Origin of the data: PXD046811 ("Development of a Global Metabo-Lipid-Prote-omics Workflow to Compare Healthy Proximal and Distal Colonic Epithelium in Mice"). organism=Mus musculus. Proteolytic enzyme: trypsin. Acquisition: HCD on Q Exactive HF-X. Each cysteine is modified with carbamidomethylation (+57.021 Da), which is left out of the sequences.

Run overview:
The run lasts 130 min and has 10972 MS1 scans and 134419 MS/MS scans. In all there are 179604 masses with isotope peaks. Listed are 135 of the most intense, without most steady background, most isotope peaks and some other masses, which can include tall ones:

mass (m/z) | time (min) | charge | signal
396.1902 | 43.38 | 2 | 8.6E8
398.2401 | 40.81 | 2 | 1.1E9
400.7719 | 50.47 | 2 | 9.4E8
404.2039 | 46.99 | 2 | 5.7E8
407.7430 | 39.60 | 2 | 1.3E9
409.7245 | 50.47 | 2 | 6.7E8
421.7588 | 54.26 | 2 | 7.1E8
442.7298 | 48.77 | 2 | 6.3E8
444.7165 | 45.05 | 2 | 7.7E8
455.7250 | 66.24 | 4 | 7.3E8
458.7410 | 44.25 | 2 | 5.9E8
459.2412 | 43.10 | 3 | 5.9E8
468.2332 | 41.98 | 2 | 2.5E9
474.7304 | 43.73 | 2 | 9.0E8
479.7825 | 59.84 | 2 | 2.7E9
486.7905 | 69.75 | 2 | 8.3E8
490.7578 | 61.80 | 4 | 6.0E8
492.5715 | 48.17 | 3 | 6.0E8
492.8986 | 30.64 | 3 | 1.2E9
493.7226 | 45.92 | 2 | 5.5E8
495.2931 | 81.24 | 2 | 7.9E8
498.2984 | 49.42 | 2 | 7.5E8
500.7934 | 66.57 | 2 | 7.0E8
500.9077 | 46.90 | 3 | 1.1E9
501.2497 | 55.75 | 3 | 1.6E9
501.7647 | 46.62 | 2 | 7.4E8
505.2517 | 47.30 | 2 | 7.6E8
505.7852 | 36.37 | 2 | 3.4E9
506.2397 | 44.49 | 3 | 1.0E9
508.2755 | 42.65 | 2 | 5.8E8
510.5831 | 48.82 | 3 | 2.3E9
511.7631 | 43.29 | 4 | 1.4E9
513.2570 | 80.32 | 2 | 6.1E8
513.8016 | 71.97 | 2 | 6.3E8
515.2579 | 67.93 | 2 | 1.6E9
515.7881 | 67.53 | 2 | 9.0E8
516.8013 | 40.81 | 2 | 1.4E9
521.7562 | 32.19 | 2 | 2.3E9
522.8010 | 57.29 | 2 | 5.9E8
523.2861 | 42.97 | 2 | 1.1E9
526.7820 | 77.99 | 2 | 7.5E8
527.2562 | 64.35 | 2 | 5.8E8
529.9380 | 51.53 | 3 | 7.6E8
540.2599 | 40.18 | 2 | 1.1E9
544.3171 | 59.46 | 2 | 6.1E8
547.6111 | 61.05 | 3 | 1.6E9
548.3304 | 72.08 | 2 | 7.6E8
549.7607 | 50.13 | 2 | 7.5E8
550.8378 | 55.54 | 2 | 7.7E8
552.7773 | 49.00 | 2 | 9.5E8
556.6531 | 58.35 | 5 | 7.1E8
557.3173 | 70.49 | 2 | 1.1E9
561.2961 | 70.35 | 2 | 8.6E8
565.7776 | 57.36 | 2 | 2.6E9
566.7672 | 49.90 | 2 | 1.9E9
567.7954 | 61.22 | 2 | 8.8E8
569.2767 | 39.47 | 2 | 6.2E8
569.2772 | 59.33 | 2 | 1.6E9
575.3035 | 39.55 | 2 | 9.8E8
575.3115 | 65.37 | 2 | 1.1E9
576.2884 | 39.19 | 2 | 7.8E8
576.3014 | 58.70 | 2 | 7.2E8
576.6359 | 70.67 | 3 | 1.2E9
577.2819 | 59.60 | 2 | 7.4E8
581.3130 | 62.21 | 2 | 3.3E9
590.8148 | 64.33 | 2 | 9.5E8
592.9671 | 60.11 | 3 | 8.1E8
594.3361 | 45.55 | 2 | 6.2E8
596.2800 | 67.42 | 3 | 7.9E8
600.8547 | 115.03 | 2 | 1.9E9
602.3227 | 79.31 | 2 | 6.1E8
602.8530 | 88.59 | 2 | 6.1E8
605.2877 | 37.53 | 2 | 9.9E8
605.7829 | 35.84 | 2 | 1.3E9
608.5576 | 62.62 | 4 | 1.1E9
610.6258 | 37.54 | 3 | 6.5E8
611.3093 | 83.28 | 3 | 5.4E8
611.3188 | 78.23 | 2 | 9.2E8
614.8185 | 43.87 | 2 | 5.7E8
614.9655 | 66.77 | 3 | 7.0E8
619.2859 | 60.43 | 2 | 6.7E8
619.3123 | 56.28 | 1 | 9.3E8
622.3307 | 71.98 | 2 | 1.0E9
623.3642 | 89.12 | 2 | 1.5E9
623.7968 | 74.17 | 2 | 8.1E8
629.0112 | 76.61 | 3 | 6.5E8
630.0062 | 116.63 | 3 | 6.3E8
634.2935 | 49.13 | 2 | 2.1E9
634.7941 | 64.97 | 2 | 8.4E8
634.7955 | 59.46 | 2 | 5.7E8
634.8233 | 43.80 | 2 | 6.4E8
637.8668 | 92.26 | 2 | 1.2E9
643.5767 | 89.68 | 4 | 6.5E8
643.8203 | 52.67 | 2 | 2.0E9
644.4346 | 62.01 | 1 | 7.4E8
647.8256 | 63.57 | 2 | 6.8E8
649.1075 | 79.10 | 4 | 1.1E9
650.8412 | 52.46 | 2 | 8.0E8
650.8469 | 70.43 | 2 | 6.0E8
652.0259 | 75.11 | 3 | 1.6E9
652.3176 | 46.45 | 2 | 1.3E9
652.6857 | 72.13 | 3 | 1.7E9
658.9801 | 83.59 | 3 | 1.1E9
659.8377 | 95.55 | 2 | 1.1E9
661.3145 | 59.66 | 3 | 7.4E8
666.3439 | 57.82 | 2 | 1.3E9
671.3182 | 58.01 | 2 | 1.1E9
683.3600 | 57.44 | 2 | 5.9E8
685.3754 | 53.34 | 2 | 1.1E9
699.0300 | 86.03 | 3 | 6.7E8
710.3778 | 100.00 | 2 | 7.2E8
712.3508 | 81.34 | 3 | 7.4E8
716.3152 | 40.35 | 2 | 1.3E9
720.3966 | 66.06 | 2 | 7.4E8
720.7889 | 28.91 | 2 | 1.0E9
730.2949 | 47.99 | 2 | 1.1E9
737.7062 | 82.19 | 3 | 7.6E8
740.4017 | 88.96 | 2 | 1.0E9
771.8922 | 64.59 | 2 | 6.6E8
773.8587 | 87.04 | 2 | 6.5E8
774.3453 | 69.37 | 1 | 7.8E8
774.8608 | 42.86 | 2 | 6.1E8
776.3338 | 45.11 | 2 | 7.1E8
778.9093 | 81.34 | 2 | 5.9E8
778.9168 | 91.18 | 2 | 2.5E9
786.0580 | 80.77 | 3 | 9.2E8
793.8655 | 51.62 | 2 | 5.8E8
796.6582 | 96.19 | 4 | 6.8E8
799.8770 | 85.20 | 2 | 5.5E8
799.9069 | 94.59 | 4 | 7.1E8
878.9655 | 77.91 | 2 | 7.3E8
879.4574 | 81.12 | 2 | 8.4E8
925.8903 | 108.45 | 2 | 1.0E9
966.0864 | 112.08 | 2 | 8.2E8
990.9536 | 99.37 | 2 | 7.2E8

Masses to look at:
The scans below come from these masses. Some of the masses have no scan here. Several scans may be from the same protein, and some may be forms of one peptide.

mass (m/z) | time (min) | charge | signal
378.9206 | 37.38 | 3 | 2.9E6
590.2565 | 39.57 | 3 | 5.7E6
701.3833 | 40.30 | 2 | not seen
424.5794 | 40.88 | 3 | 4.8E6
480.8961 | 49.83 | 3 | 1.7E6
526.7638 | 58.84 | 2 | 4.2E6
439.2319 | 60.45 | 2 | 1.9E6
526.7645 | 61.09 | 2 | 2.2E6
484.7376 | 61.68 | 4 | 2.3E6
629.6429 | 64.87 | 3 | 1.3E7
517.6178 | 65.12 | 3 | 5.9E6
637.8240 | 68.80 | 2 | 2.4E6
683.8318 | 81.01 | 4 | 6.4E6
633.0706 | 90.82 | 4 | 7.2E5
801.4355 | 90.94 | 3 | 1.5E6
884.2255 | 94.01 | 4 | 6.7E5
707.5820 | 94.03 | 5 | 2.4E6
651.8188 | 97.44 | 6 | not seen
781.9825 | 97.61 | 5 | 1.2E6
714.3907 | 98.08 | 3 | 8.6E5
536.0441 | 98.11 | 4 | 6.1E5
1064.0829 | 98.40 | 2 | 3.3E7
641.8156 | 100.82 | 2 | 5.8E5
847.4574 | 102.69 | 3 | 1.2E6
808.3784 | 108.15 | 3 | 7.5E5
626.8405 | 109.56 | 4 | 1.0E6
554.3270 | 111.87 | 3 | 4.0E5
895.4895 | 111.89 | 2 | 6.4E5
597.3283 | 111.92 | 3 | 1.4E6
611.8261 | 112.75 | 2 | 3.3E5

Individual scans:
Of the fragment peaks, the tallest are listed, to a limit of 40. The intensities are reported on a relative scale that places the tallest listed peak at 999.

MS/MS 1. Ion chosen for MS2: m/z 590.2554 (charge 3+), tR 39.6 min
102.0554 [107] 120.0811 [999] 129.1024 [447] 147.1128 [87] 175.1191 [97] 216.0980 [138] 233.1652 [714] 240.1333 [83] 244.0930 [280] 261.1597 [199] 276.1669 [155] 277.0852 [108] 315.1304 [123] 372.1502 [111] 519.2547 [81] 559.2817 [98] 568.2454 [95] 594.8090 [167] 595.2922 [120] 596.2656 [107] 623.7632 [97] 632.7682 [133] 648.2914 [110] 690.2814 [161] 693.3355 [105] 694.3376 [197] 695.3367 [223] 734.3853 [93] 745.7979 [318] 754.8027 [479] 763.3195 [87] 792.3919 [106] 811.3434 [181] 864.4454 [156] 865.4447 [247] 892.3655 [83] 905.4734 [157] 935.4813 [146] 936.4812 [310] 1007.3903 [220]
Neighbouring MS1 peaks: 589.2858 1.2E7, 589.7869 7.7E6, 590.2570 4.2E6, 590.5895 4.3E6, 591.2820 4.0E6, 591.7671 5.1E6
Explained peaks:
ion	m/z
y1+	175.1191
y2+	276.1669
y4+	519.2547
y5+	648.2914
y6+	763.3195
y7+	892.3655
y8+	1007.3903
y9++	568.2454
y10++	632.7682
y11++	690.2814
y12++	754.8027
y13++	811.3434
b2+	261.1597
y10-H2O++	623.7632
y12-H2O++	745.7979
a2+	233.1652
int. EN-CO	216.0980
int. EN	244.0930
Imm-E	102.0554
Imm-F	120.0811
Top candidate: FLEDEKDEDENETR
Confidence: 99%

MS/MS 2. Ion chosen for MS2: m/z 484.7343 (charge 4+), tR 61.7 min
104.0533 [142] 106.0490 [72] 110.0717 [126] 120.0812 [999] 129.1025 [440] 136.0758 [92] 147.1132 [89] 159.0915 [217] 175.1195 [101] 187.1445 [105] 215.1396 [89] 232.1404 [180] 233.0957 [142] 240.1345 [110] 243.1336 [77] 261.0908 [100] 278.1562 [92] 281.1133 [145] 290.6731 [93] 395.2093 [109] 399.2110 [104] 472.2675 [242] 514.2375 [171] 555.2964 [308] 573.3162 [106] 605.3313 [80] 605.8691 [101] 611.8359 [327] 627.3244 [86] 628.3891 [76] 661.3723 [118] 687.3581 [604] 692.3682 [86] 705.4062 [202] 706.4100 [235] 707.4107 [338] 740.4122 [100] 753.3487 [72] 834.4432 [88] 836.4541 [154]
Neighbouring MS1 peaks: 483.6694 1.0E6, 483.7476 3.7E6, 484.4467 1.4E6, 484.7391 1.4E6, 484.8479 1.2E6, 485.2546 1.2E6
Explained peaks:
ion	m/z
y1+	175.1195
y3+	399.2110
y4+	514.2375
y5+	627.3244
Imm-H	110.0717
Imm-W	159.0915
Top candidate: AKLHTDDDLNWLDHSR
Confidence: 90%

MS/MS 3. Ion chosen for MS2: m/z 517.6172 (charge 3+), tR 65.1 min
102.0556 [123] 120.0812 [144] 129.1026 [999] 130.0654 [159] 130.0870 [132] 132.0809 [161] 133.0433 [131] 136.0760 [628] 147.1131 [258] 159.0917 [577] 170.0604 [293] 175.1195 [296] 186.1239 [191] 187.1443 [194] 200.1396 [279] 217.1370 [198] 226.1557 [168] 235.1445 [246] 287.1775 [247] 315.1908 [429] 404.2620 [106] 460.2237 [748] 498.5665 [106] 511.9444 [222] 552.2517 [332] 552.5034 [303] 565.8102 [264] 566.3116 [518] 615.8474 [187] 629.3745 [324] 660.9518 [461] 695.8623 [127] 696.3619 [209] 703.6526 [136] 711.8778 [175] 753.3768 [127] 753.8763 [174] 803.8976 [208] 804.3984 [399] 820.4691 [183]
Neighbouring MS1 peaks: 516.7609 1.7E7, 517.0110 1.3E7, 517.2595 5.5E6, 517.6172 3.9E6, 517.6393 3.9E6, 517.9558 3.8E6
Explained peaks:
ion	m/z
y1+	147.1131
y13++	711.8778
b2+	186.1239
y1-H2O+	129.1026
y1-NH3+	130.0870
y2-H2O+	200.1396
parent-NH3+++	511.9444
Imm-E	102.0556
Imm-F	120.0812
Top candidate: KGSEVESVKEFLAK
Confidence: 60%
Runners-up: something unlisted, 40%

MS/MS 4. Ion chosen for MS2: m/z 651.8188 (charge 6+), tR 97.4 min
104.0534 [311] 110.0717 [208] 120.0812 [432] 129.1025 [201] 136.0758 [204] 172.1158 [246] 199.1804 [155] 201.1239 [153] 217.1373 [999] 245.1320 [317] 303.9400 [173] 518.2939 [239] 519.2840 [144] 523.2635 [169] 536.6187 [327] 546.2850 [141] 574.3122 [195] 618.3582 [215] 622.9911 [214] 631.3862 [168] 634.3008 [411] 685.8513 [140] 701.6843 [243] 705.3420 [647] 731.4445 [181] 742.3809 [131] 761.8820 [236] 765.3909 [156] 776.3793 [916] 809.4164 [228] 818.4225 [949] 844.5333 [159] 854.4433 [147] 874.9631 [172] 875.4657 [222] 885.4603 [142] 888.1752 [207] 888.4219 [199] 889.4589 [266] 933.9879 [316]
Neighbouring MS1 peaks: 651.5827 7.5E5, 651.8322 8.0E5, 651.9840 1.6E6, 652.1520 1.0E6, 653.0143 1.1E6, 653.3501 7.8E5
Explained peaks:
ion	m/z
y5+	523.2635
y7+	765.3909
y12++	685.8513
y13++	742.3809
y17++	885.4603
y18++	933.9879
y18+++	622.9911
y20+++	705.3420
y22+++	776.3793
b2+	245.1320
y6-H2O+	634.3008
b16-NH3++	888.4219
a2+	217.1373
Imm-M	104.0534
Imm-H	110.0717
Imm-F	120.0812
Top candidate: MLLDSEDHPGQLKDNVCSPGGATIHALHFLESGGFR
Confidence: 90%

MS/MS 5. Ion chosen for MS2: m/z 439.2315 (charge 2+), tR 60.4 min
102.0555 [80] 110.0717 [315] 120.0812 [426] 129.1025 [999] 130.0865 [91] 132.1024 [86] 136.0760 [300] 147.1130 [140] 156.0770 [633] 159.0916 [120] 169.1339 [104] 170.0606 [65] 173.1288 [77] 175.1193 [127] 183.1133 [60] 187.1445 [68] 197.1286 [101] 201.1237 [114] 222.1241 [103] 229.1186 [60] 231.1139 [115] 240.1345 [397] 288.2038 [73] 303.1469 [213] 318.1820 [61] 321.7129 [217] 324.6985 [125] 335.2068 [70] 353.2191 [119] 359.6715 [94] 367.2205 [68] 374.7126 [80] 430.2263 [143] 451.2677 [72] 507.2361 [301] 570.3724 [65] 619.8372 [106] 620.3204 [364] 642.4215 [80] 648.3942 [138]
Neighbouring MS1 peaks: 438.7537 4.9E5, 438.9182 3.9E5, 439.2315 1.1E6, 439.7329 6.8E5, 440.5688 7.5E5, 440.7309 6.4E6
Explained peaks:
ion	m/z
y1+	156.0770
y2+	303.1469
y4+	507.2361
y5+	620.3204
y6++	374.7126
b2-H2O+	240.1345
b3-H2O+	353.2191
a1+	102.0555
parent-H2O++	430.2263
int. LGF	318.1820
Imm-H	110.0717
Imm-F	120.0812
Top candidate: EKLGFFH
Confidence: 99%

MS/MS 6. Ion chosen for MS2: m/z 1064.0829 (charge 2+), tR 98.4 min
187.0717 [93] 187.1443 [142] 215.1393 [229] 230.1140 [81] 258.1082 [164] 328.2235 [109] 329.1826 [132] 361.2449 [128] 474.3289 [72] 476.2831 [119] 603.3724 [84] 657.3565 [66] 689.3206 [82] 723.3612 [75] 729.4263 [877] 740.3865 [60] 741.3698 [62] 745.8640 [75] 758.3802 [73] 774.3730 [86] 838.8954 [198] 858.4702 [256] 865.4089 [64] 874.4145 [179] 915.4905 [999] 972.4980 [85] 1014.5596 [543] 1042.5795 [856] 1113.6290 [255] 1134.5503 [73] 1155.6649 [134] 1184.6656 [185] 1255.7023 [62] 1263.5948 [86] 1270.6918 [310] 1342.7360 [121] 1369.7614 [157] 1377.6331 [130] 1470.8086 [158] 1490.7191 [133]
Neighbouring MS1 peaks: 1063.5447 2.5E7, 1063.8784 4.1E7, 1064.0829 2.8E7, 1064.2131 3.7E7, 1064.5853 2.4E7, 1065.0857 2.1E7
Explained peaks:
ion	m/z
y3+	361.2449
y4+	474.3289
y5+	603.3724
y9+	1042.5795
y10+	1155.6649
y11+	1270.6918
y12+	1369.7614
y13+	1470.8086
b2+	215.1393
b3+	328.2235
b6+	657.3565
b9+	972.4980
a2+	187.1443
int. QTV	329.1826
Top candidate: TILSNQTVDIPENVEITLK
Confidence: 99%
Likely interfering peptide: ILTVEDHYYEGGIGEAVSAAVVGEPGVTVTR (3+, m/z 1063.55): y4+ 476.2831, y7+ 729.4263, y8+ 858.4702, y9+ 915.4905, y10+ 1014.5596, y11+ 1113.6290, b9+ 1134.5503, y12+ 1184.6656, y13+ 1255.7023, b10+ 1263.5948, y14+ 1342.7360, b12+ 1377.6331, b13+ 1490.7191

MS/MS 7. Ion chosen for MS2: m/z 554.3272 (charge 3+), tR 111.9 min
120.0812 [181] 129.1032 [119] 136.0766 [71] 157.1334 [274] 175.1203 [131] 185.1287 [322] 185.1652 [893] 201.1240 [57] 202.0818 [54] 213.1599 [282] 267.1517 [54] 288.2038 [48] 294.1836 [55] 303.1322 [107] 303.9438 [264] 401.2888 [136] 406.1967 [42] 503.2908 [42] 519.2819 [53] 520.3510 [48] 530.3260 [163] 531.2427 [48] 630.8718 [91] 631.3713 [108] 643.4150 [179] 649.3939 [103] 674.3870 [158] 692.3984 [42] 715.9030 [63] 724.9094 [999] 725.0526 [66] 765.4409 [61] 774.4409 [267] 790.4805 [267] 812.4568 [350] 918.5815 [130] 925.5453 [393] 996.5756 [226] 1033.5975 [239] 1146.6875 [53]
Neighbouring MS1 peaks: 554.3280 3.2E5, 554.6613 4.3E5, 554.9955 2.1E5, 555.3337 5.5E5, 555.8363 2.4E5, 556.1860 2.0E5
Explained peaks:
ion	m/z
y1+	175.1203
y2+	288.2038
y3+	401.2888
y4+	530.3260
y5+	643.4150
y6+	790.4805
y7+	918.5815
y8+	1033.5975
y9+	1146.6875
y10++	630.8718
y11++	674.3870
y12++	724.9094
y13++	774.4409
b2+	213.1599
y12-H2O++	715.9030
y13-H2O++	765.4409
a2+	185.1652
int. VT	201.1240
int. SN	202.0818
int. TSN	303.1322
int. FLEL	503.2908
Imm-F	120.0812
y10++ isotope	631.3713
Top candidate: IVTSNLDKFLELLR
Confidence: 99%

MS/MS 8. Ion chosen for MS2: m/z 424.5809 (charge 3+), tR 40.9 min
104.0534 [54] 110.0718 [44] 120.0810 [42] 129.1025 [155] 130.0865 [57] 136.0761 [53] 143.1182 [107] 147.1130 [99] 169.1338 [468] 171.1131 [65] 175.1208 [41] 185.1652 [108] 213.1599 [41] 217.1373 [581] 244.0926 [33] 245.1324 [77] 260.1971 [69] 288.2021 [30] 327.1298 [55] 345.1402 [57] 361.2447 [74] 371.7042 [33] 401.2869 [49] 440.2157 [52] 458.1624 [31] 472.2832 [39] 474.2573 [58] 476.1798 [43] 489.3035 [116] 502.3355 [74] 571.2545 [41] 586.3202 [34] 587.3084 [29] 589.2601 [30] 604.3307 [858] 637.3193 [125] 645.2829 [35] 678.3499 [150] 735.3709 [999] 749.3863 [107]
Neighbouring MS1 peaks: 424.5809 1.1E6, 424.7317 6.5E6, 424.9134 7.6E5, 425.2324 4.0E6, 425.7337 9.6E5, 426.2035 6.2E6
Explained peaks:
ion	m/z
y1+	175.1208
y2+	288.2021
y3+	401.2869
y4+	502.3355
Imm-H	110.0718
Imm-Y	136.0761
Top candidate: AKYHGNVTLLR
Confidence: 90%

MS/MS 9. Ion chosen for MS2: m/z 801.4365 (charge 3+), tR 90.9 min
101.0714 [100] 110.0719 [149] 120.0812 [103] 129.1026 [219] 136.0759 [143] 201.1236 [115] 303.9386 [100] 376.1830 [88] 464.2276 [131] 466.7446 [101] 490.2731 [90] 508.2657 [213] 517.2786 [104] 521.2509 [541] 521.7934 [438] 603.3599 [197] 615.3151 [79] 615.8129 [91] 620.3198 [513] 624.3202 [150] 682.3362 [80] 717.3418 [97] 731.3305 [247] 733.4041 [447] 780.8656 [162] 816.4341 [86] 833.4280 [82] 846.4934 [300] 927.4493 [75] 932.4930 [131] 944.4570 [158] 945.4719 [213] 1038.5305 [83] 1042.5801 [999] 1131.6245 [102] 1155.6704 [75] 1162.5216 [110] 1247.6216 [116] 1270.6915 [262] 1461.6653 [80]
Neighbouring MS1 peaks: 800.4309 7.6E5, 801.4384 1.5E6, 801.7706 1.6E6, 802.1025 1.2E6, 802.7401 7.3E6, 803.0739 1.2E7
Compared with scan 6, the neutral mass is about 275.14 Da heavier. Recurring here: scan 6's y9+, y10+ and y11+. Moved by the same mass: scan 6's b2+ to 490.2731 (b4+ here), b3+ to 603.3599 (b5+ here), b6+ to 932.4930 (b8+ here), b9+ to 1247.6216 (b11+ here).
Explained peaks:
ion	m/z
y9+	1042.5801
y9++	521.7934
y10+	1155.6704
y11+	1270.6915
b4+	490.2731
b5+	603.3599
b8+	932.4930
b8++	466.7446
b9++	517.2786
b11+	1247.6216
b11++	624.3202
y1-H2O+	129.1026
b9-H2O++	508.2657
b11-H2O++	615.3151
b11-NH3++	615.8129
int. LS	201.1236
Imm-Q	101.0714
Top candidate: M(+15.99)KTILSNQTVDIPENVEITLK
Confidence: 90%

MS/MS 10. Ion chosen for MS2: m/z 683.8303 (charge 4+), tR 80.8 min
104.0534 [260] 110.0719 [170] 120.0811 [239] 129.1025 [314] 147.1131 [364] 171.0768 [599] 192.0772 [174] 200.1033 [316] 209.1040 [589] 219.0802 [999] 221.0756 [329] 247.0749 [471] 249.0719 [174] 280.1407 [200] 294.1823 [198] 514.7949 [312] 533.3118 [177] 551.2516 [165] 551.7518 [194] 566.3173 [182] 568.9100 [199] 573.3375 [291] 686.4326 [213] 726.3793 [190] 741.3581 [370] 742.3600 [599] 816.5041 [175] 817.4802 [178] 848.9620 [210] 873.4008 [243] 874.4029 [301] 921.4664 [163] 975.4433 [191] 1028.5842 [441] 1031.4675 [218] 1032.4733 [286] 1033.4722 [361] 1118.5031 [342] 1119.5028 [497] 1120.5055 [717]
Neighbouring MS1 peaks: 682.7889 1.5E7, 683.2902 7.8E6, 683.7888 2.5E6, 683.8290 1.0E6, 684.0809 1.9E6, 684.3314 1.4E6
Explained peaks:
ion	m/z
y1+	147.1131
y4+	533.3118
y7+	816.5041
y9+	1028.5842
y9++	514.7949
b2+	209.1040
b3+	280.1407
b15+++	568.9100
y1-H2O+	129.1025
Imm-H	110.0719
Top candidate: AHASPADLCHYHSQEPDGLICLLK
Confidence: 90%

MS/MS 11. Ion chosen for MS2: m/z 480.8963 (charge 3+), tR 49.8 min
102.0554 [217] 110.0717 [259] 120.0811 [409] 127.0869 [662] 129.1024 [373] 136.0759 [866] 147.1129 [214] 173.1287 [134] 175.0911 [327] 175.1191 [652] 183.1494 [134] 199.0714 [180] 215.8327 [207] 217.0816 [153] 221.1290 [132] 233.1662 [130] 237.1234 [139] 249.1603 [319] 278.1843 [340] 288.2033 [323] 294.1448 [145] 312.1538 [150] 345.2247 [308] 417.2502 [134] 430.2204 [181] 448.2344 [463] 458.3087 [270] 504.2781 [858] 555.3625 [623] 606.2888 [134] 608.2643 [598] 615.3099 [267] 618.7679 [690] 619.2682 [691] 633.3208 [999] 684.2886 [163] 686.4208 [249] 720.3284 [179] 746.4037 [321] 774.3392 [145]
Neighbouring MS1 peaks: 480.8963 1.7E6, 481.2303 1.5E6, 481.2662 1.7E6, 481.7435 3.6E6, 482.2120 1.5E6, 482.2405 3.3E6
Explained peaks:
ion	m/z
y1+	175.1191
y2+	288.2033
y3+	448.2344
y4+	608.2643
b5+	606.2888
b6+	720.3284
y3-H2O+	430.2204
b2-H2O++	120.0811
Imm-E	102.0554
Imm-Y	136.0759
Top candidate: KQGYENLCCLR
Confidence: 99%

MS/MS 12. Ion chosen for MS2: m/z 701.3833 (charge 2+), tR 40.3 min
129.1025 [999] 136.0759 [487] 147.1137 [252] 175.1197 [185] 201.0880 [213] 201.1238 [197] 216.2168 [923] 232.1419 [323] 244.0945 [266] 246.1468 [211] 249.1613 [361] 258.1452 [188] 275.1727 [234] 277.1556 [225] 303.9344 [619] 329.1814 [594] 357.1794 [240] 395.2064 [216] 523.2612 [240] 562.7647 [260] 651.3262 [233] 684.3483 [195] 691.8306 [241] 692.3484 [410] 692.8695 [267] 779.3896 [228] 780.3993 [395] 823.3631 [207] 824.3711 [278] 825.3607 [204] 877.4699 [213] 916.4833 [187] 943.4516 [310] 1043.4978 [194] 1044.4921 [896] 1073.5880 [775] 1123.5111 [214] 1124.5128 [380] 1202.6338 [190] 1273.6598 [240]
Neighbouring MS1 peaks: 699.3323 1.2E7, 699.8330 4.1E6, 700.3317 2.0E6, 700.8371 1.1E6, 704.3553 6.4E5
Explained peaks:
ion	m/z
y1+	147.1137
y2+	275.1727
y8+	877.4699
y10+	1073.5880
y11+	1202.6338
y12+	1273.6598
b3+	329.1814
y1-H2O+	129.1025
y2-NH3+	258.1452
parent-NH3++	692.8695
Top candidate: KAEPVTATLSEQK
Confidence: 99%

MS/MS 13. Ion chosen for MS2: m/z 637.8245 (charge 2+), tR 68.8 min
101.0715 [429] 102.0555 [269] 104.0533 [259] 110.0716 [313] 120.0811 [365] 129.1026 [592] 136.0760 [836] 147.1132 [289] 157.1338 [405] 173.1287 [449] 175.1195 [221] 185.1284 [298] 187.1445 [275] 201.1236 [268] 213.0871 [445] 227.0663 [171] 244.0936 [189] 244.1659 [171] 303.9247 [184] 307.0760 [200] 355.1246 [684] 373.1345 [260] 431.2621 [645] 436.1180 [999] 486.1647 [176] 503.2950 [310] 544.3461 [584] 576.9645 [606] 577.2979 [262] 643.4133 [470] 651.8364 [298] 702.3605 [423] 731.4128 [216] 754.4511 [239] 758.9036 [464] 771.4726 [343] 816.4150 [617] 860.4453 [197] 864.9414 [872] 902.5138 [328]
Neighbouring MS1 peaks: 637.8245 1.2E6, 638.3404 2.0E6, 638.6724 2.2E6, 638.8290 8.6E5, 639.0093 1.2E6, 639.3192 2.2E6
Explained peaks:
ion	m/z
y1+	147.1132
y4+	431.2621
y5+	544.3461
y6+	643.4133
y7+	771.4726
y8+	902.5138
b3+	373.1345
y1-H2O+	129.1026
y7-NH3+	754.4511
b2-H2O+	227.0663
b3-H2O+	355.1246
b4-H2O+	486.1647
a1+	102.0555
Imm-Q	101.0715
Imm-M	104.0533
Top candidate: EDQMQVIGNLK
Confidence: 99%

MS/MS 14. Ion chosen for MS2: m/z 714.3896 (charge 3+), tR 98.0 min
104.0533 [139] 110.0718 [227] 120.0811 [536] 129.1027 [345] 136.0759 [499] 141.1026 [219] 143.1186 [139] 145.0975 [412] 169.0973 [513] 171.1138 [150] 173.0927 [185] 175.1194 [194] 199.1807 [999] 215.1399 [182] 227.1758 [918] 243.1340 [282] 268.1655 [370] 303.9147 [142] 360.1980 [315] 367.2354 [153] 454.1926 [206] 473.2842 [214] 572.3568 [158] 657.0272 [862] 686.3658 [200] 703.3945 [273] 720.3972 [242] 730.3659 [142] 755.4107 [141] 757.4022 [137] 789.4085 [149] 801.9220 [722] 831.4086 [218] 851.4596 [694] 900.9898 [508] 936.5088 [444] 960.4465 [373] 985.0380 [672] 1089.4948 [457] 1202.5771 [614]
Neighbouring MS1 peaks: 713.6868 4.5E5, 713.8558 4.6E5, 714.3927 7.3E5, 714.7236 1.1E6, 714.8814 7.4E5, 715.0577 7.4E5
Explained peaks:
ion	m/z
y1+	175.1194
y12++	720.3972
y13++	801.9220
y14++	851.4596
y15++	900.9898
y16++	936.5088
y17++	985.0380
y17+++	657.0272
b2+	173.0927
a2+	145.0975
int. PAV	268.1655
int. PAVV	367.2354
Imm-H	110.0718
Imm-F	120.0811
Imm-Y	136.0759
Top candidate: TAPAVVYIEILDRHPFSGR
Confidence: 90%

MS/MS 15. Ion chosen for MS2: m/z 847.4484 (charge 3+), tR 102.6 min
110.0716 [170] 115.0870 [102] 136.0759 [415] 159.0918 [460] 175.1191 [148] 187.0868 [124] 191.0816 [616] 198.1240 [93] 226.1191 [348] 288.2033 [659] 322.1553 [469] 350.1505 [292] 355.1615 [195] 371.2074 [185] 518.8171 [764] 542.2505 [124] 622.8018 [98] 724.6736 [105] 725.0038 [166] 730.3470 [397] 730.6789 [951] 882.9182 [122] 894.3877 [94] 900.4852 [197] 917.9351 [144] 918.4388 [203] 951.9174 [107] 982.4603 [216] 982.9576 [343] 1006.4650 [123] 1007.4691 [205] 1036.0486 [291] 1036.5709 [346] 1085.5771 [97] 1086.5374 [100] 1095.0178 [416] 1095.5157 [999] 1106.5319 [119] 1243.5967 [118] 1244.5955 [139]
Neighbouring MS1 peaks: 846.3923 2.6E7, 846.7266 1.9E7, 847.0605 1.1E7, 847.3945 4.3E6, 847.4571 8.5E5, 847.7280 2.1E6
Explained peaks:
ion	m/z
y1+	175.1191
y2+	288.2033
y9++	518.8171
y16++	900.4852
y19++	1036.0486
y20++	1085.5771
b3+	371.2074
Imm-W	159.0918
Top candidate: LAWVGDVFTTTPTDPRPLTSPLR
Confidence: 90%

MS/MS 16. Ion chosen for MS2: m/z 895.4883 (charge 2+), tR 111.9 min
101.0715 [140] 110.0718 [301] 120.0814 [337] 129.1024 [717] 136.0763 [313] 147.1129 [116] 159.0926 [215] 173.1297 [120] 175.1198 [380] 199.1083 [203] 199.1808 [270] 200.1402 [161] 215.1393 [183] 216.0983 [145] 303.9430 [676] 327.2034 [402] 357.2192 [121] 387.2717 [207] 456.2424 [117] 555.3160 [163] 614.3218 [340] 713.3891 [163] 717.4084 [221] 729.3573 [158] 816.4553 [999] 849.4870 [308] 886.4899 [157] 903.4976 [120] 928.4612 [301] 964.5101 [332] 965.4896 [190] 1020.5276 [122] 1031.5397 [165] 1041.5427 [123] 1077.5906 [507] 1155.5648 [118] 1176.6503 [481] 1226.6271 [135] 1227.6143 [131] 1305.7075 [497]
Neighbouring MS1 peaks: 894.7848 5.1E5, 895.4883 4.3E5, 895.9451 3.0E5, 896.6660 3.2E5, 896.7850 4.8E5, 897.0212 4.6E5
Explained peaks:
ion	m/z
y1+	175.1198
y3+	387.2717
y7+	849.4870
y8+	964.5101
y9+	1077.5906
y10+	1176.6503
y11+	1305.7075
y12++	717.4084
y14++	816.4553
b6+	614.3218
b7+	713.3891
parent-H2O++	886.4899
int. PT	199.1083
int. PTK	327.2034
int. PTKEV	555.3160
Imm-F	120.0814
Top candidate: SAPTKEVLDSFLDLVR
Confidence: 99%

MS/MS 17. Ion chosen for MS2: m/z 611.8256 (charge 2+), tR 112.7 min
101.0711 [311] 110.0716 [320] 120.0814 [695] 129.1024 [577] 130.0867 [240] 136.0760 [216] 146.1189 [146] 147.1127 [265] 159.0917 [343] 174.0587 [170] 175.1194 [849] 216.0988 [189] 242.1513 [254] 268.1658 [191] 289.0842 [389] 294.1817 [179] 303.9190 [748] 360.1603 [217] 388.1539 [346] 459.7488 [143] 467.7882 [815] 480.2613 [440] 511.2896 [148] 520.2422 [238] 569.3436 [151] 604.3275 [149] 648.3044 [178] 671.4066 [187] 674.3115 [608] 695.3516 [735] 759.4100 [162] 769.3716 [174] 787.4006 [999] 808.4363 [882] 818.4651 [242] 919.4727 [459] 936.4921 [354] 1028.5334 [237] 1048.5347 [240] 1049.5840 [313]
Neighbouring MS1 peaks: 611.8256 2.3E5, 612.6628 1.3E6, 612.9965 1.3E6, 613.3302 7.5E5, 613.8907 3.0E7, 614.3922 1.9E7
Explained peaks:
ion	m/z
y1+	175.1194
y7++	467.7882
y8+	1049.5840
b1+	174.0587
b2+	289.0842
b3+	388.1539
b5+	648.3044
b8+	1048.5347
y5-NH3+	671.4066
y6-NH3+	818.4651
a3+	360.1603
Imm-F	120.0814
Top candidate: (+42.01)-MDVFLMIRR
Confidence: 99%
Likely interfering peptide: DKFEPGILQLSQWFK (3+, m/z 612.66): y1+ 147.1127, y2+ 294.1817, y3+ 480.2613, b4+ 520.2422, b6+ 674.3115, y5+ 695.3516, b7+ 787.4006, y6+ 808.4363, y7+ 936.4921

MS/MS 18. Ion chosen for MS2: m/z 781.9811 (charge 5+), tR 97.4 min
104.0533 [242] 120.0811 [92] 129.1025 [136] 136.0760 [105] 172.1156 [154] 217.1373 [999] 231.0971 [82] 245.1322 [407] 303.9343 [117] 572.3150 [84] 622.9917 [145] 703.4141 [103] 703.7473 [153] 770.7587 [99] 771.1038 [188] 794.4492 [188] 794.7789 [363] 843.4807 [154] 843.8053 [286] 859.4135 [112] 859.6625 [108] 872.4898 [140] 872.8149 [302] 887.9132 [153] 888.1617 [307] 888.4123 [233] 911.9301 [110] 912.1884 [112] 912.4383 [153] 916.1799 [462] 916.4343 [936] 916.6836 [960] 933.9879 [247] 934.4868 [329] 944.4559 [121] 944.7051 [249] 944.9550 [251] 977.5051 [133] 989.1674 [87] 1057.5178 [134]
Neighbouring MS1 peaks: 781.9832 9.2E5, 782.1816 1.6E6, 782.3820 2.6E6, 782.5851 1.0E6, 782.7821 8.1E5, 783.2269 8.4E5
The same neutral mass as scan 4, in a different charge state and at about the same time. The peaks in common include scan 4's b2+, y18++ and y18+++.
Explained peaks:
ion	m/z
y18++	933.9879
y18+++	622.9917
y19++	977.5051
y20++	1057.5178
y28+++	989.1674
b2+	245.1322
b16-NH3++	888.4123
a2+	217.1373
Imm-M	104.0533
Imm-F	120.0811
y18++ isotope	934.4868
Top candidate: MLLDSEDHPGQLKDNVCSPGGATIHALHFLESGGFR
Confidence: 60%
Runners-up: something unlisted, 40%

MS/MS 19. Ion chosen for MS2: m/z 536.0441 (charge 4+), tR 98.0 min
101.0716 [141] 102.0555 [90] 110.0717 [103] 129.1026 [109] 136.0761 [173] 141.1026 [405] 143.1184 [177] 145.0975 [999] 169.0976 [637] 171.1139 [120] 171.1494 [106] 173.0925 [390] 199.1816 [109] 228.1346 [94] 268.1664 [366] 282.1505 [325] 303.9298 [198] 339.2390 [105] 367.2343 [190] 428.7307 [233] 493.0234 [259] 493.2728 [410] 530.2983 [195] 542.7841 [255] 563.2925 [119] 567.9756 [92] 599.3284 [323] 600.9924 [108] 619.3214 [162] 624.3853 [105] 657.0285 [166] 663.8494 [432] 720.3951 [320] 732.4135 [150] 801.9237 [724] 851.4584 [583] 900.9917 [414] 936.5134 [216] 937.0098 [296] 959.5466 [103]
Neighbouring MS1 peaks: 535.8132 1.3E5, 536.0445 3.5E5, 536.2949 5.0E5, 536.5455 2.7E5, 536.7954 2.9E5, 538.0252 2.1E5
Same neutral mass as scan 14, in a different charge state and at about the same time. Shared peaks include scan 14's b2+, y12++, y13++, y14++, y15++, y16++ and y17+++.
Explained peaks:
ion	m/z
y5+	563.2925
y5++	282.1505
y7++	428.7307
y9++	542.7841
y10++	599.3284
y11++	663.8494
y12++	720.3951
y13++	801.9237
y14++	851.4584
y14+++	567.9756
y15++	900.9917
y15+++	600.9924
y16++	936.5134
y17+++	657.0285
y17++++	493.0234
b2+	173.0925
a2+	145.0975
int. AP-CO	141.1026
int. AV-CO	143.1184
int. AP	169.0976
int. AV	171.1139
int. PAV	268.1664
int. PAVV	367.2343
int. PAVVY	530.2983
Imm-E	102.0555
Imm-H	110.0717
Imm-Y	136.0761
y17++++ isotope	493.2728
y16++ isotope	937.0098
Top candidate: TAPAVVYIEILDRHPFSGR
Confidence: 99%

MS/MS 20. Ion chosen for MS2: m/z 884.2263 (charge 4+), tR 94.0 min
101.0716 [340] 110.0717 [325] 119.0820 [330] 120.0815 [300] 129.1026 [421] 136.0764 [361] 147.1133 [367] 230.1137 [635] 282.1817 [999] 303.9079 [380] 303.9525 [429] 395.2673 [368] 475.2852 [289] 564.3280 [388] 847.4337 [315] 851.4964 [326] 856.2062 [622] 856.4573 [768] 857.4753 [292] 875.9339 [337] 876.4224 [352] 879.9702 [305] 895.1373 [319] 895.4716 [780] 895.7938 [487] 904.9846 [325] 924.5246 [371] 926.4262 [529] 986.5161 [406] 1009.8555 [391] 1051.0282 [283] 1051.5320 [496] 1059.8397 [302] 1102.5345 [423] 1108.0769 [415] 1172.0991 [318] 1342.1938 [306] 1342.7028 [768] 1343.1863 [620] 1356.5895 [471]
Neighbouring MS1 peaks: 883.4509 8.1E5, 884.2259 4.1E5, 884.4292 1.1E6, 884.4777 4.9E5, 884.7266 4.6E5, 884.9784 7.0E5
Explained peaks:
ion	m/z
y1+	147.1133
y4+	475.2852
y10++	564.3280
y16++	904.9846
y17++	986.5161
y18++	1051.0282
y23++	1342.1938
y23+++	895.1373
b3+	282.1817
b4+	395.2673
b8+	851.4964
y1-H2O+	129.1026
b24-H2O++	1343.1863
parent-NH3++++	879.9702
Imm-Q	101.0716
Imm-H	110.0717
Imm-Y	136.0764
y23+++ isotope	895.4716
y18++ isotope	1051.5320
y23++ isotope	1342.7028
Top candidate: IPALLNTQPMLQLEYTATDRHPQALKDVQTK
Confidence: 90%

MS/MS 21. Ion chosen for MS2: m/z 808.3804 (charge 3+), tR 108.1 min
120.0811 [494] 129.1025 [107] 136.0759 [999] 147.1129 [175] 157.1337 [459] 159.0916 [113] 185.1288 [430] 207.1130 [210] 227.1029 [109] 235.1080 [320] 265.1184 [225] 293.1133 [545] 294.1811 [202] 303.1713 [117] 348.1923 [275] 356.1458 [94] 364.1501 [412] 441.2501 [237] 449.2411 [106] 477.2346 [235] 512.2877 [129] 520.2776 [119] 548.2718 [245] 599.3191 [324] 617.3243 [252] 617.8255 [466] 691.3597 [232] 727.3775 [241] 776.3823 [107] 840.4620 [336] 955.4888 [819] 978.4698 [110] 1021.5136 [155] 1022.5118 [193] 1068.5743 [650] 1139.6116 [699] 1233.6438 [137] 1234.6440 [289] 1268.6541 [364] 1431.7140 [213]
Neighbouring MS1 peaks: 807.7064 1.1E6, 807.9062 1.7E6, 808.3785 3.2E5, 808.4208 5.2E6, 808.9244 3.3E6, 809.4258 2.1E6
Explained peaks:
ion	m/z
y9+	978.4698
Imm-W	159.0916
Top candidate: CDMRENLWLNLTDGSILCGR
Confidence: 60%
Runners-up: something unlisted, 40%
Likely interfering peptide: ALYEALDLQSAFFK (2+, m/z 808.42): y1+ 147.1129, b2+ 185.1288, y2+ 294.1811, b3+ 348.1923, y3+ 441.2501, b4+ 477.2346, y4+ 512.2877, b5+ 548.2718, y5+ 599.3191, y6+ 727.3775, b7+ 776.3823, y7+ 840.4620, y8+ 955.4888, y9+ 1068.5743, y10+ 1139.6116, y11+ 1268.6541, y12+ 1431.7140

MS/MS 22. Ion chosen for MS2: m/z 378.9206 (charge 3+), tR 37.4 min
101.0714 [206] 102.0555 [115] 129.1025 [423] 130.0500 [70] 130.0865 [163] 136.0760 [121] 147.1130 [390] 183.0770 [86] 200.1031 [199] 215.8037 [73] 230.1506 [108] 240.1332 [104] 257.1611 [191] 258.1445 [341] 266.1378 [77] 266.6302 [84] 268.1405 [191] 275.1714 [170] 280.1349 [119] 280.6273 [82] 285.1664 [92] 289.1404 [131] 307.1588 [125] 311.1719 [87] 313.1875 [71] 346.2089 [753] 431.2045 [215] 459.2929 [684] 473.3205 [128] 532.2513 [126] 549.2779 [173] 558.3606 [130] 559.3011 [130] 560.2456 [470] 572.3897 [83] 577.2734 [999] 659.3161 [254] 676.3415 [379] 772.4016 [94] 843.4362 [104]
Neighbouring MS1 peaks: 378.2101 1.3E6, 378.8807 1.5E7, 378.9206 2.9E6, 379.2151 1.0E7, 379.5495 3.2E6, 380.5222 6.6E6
Explained peaks: no assignments
Top candidate: not identified
Several fragments fit a peptide of similar m/z: QRYEVLAQK (3+, m/z 378.88): y1+ 147.1130, y2+ 275.1714, b2+ 285.1664, y3+ 346.2089, y4+ 459.2929, y5+ 558.3606, b4+ 577.2734, b5+ 676.3415

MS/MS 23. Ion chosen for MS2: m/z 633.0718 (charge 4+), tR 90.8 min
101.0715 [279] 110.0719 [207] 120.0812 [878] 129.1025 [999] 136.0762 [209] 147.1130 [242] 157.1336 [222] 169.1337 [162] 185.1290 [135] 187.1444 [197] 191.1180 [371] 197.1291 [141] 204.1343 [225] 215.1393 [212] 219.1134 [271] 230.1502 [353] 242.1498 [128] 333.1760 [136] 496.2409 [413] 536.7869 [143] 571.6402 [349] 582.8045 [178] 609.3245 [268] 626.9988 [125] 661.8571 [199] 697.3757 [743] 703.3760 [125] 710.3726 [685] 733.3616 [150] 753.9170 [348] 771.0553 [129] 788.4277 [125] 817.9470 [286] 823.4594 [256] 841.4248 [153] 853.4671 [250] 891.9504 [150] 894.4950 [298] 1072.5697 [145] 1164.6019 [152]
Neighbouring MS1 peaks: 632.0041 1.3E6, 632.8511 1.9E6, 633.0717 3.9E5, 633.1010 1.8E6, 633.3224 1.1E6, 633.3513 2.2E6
Explained peaks:
ion	m/z
y1+	147.1130
y18+++	733.3616
y19+++	771.0553
b2+	219.1134
y1-H2O+	129.1025
a2+	191.1180
Imm-Q	101.0715
Imm-H	110.0719
Imm-F	120.0812
Top candidate: FAIDSNQLHQLWEKDQLNMAK
Confidence: 60%
Runners-up: something unlisted, 40%
Likely interfering peptide: TKPVTGNLRPEEALQALTIYEGK (4+, m/z 632.85): y2+ 204.1343, b2+ 230.1502, y3+ 333.1760, y4+ 496.2409, y5+ 609.3245, y6+ 710.3726, y7+ 823.4594, y8+ 894.4950

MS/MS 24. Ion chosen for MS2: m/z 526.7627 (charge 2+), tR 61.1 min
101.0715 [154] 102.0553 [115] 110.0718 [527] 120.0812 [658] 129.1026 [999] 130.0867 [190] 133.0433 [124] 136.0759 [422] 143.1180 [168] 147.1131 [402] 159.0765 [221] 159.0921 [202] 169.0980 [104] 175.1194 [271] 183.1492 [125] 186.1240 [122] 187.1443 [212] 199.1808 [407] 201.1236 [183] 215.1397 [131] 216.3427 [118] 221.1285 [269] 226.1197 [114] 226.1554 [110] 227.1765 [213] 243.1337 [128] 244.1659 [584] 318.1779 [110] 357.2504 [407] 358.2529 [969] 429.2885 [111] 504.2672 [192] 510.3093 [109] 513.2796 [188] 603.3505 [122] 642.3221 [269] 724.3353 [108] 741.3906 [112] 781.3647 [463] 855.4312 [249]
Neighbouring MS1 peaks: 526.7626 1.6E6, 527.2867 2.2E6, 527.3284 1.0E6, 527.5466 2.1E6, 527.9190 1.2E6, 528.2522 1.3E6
Explained peaks:
ion	m/z
y1+	147.1131
y3+	318.1779
y7+	781.3647
b2+	159.0765
y1-H2O+	129.1026
y1-NH3+	130.0867
a3+	244.1659
Imm-Y	136.0759
Imm-W	159.0921
Top candidate: TGLGGYWGNK
Confidence: 99%

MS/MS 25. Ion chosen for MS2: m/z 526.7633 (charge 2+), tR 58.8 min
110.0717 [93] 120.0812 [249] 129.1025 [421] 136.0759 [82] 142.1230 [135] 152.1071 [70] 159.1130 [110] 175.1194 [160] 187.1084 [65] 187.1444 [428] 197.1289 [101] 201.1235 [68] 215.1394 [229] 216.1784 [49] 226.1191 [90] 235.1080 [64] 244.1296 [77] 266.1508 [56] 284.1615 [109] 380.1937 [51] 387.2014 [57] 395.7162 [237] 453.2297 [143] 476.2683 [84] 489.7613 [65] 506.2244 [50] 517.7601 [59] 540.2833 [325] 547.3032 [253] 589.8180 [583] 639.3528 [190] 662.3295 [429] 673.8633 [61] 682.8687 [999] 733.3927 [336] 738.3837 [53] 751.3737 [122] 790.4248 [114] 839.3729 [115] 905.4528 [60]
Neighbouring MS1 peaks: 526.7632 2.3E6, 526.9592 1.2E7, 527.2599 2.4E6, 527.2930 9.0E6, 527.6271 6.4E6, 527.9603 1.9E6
Explained peaks:
ion	m/z
y1+	175.1194
y4+	547.3032
y7+	905.4528
y7++	453.2297
b2+	235.1080
b5+	662.3295
parent-H2O++	517.7601
Imm-F	120.0812
Top candidate: FSRDRESR
Confidence: 90%

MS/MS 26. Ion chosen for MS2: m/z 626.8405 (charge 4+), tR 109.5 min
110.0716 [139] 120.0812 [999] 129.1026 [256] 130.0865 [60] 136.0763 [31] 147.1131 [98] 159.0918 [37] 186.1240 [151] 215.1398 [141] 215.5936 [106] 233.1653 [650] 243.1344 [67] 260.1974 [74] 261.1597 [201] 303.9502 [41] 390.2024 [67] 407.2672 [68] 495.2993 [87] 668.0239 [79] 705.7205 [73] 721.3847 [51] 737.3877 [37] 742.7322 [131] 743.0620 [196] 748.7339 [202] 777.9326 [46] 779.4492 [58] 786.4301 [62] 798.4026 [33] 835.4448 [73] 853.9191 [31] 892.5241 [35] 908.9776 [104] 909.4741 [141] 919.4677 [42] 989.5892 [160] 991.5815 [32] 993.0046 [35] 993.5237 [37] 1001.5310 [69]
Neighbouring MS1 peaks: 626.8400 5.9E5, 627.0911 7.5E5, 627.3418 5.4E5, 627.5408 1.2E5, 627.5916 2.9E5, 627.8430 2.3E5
Explained peaks:
ion	m/z
y1+	147.1131
y2+	260.1974
y3+	407.2672
y7+	779.4492
y8+	892.5241
y9+	989.5892
y9++	495.2993
y13++	721.3847
y14++	777.9326
y15++	835.4448
y16++	908.9776
y18++	1001.5310
y18+++	668.0239
y19+++	705.7205
y20+++	748.7339
y21+++	786.4301
b2+	261.1597
b3+	390.2024
b18++	993.0046
y1-H2O+	129.1026
y1-NH3+	130.0865
b14-NH3++	798.4026
a2+	233.1653
int. GK	186.1240
int. LE-CO	215.1398
int. LE	243.1344
Imm-H	110.0716
Imm-F	120.0812
y16++ isotope	909.4741
Top candidate: FLEIGKFDLSNNHPLGMAIFLK
Confidence: 99%

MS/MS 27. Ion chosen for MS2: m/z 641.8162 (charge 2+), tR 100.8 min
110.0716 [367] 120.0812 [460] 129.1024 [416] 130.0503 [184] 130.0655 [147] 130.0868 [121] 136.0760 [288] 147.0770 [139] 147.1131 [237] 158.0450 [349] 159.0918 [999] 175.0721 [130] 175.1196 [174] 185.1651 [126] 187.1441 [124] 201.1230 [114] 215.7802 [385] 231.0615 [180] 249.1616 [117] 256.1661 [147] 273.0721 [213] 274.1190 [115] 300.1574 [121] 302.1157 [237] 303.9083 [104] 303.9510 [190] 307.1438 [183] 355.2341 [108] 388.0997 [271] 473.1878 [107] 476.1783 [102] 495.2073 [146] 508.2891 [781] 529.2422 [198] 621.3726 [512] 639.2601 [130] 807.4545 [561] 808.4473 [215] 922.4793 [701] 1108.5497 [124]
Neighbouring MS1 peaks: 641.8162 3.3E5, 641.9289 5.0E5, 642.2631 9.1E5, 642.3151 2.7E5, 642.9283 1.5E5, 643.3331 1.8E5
Explained peaks:
ion	m/z
y1+	175.1196
y4+	508.2891
y5+	621.3726
y6+	807.4545
y7+	922.4793
y8+	1108.5497
b2+	175.0721
b4+	476.1783
a2+	147.0770
int. SW	274.1190
int. WD	302.1157
Imm-Y	136.0760
Imm-W	159.0918
Top candidate: SSWDWIGLYR
Confidence: 99%

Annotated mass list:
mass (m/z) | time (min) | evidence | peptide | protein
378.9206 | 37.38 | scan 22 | not assigned | -
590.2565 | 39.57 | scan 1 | FLEDEKDEDENETR | Lrrc1
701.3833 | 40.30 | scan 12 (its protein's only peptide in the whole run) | KAEPVTATLSEQK | Nat9 (rests on one peptide)
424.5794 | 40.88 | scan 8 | AKYHGNVTLLR | Fasn
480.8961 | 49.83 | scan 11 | KQGYENLCCLR | Bud31
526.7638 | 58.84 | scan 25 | FSRDRESR | Scaf1
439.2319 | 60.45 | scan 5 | EKLGFFH | Gmfb
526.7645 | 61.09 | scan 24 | TGLGGYWGNK | Inpp5j
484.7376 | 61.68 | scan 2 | AKLHTDDDLNWLDHSR | Tln2
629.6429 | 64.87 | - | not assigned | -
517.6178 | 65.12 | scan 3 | KGSEVESVKEFLAK (uncertain) | Prkacb, if the peptide is right
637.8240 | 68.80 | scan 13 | EDQMQVIGNLK | Tln2
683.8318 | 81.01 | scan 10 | AHASPADLCHYHSQEPDGLICLLK | Syk
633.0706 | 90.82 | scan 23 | FAIDSNQLHQLWEKDQLNMAK (uncertain) | Inpp5j, if the peptide is right
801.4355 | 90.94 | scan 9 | M(+15.99)KTILSNQTVDIPENVEITLK | Rpl9
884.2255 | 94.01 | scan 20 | IPALLNTQPMLQLEYTATDRHPQALKDVQTK | Fasn
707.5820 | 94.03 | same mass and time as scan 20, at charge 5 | IPALLNTQPMLQLEYTATDRHPQALKDVQTK | Fasn
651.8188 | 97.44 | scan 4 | MLLDSEDHPGQLKDNVCSPGGATIHALHFLESGGFR | Pycr2
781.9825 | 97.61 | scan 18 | MLLDSEDHPGQLKDNVCSPGGATIHALHFLESGGFR (uncertain) | Pycr2, if the peptide is right
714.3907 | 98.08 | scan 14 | TAPAVVYIEILDRHPFSGR | Htra2
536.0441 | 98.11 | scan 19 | TAPAVVYIEILDRHPFSGR | Htra2
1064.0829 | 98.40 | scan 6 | TILSNQTVDIPENVEITLK | Rpl9
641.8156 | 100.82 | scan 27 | SSWDWIGLYR | Inpp5j
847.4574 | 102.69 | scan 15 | LAWVGDVFTTTPTDPRPLTSPLR | Prrc2a
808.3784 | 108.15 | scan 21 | CDMRENLWLNLTDGSILCGR (uncertain) | Usp5, if the peptide is right
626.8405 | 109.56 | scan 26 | FLEIGKFDLSNNHPLGMAIFLK | Fasn
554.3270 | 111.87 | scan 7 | IVTSNLDKFLELLR | Tmem214
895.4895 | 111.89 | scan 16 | SAPTKEVLDSFLDLVR | Slc1a5
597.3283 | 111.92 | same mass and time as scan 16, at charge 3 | SAPTKEVLDSFLDLVR | Slc1a5
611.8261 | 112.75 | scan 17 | (+42.01)-MDVFLMIRR | Elob

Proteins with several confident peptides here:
- Scans 2 and 13: 2 peptides of Talin-2 (Tln2, Q71LX4). These scans cover residues 165-180 and 1299-1309 of its 2375 residues.
- Scans 6 and 9: 2 peptides of Large ribosomal subunit protein uL6 (Rpl9, P51410). These scans cover residues 1-21 of its 192 residues.
- Scans 8, 20 and 26: 3 peptides of Fatty acid synthase (Fasn, P19096). These scans cover residues 1251-1281, 1759-1780 and 2430-2440 of its 2504 residues.
- Scans 24 and 27: 2 peptides of Phosphatidylinositol 4,5-bisphosphate 5-phosphatase A (Inpp5j, P59644). These scans cover residues 528-537 and 765-774 of its 1003 residues. Scan 23 may belong here too.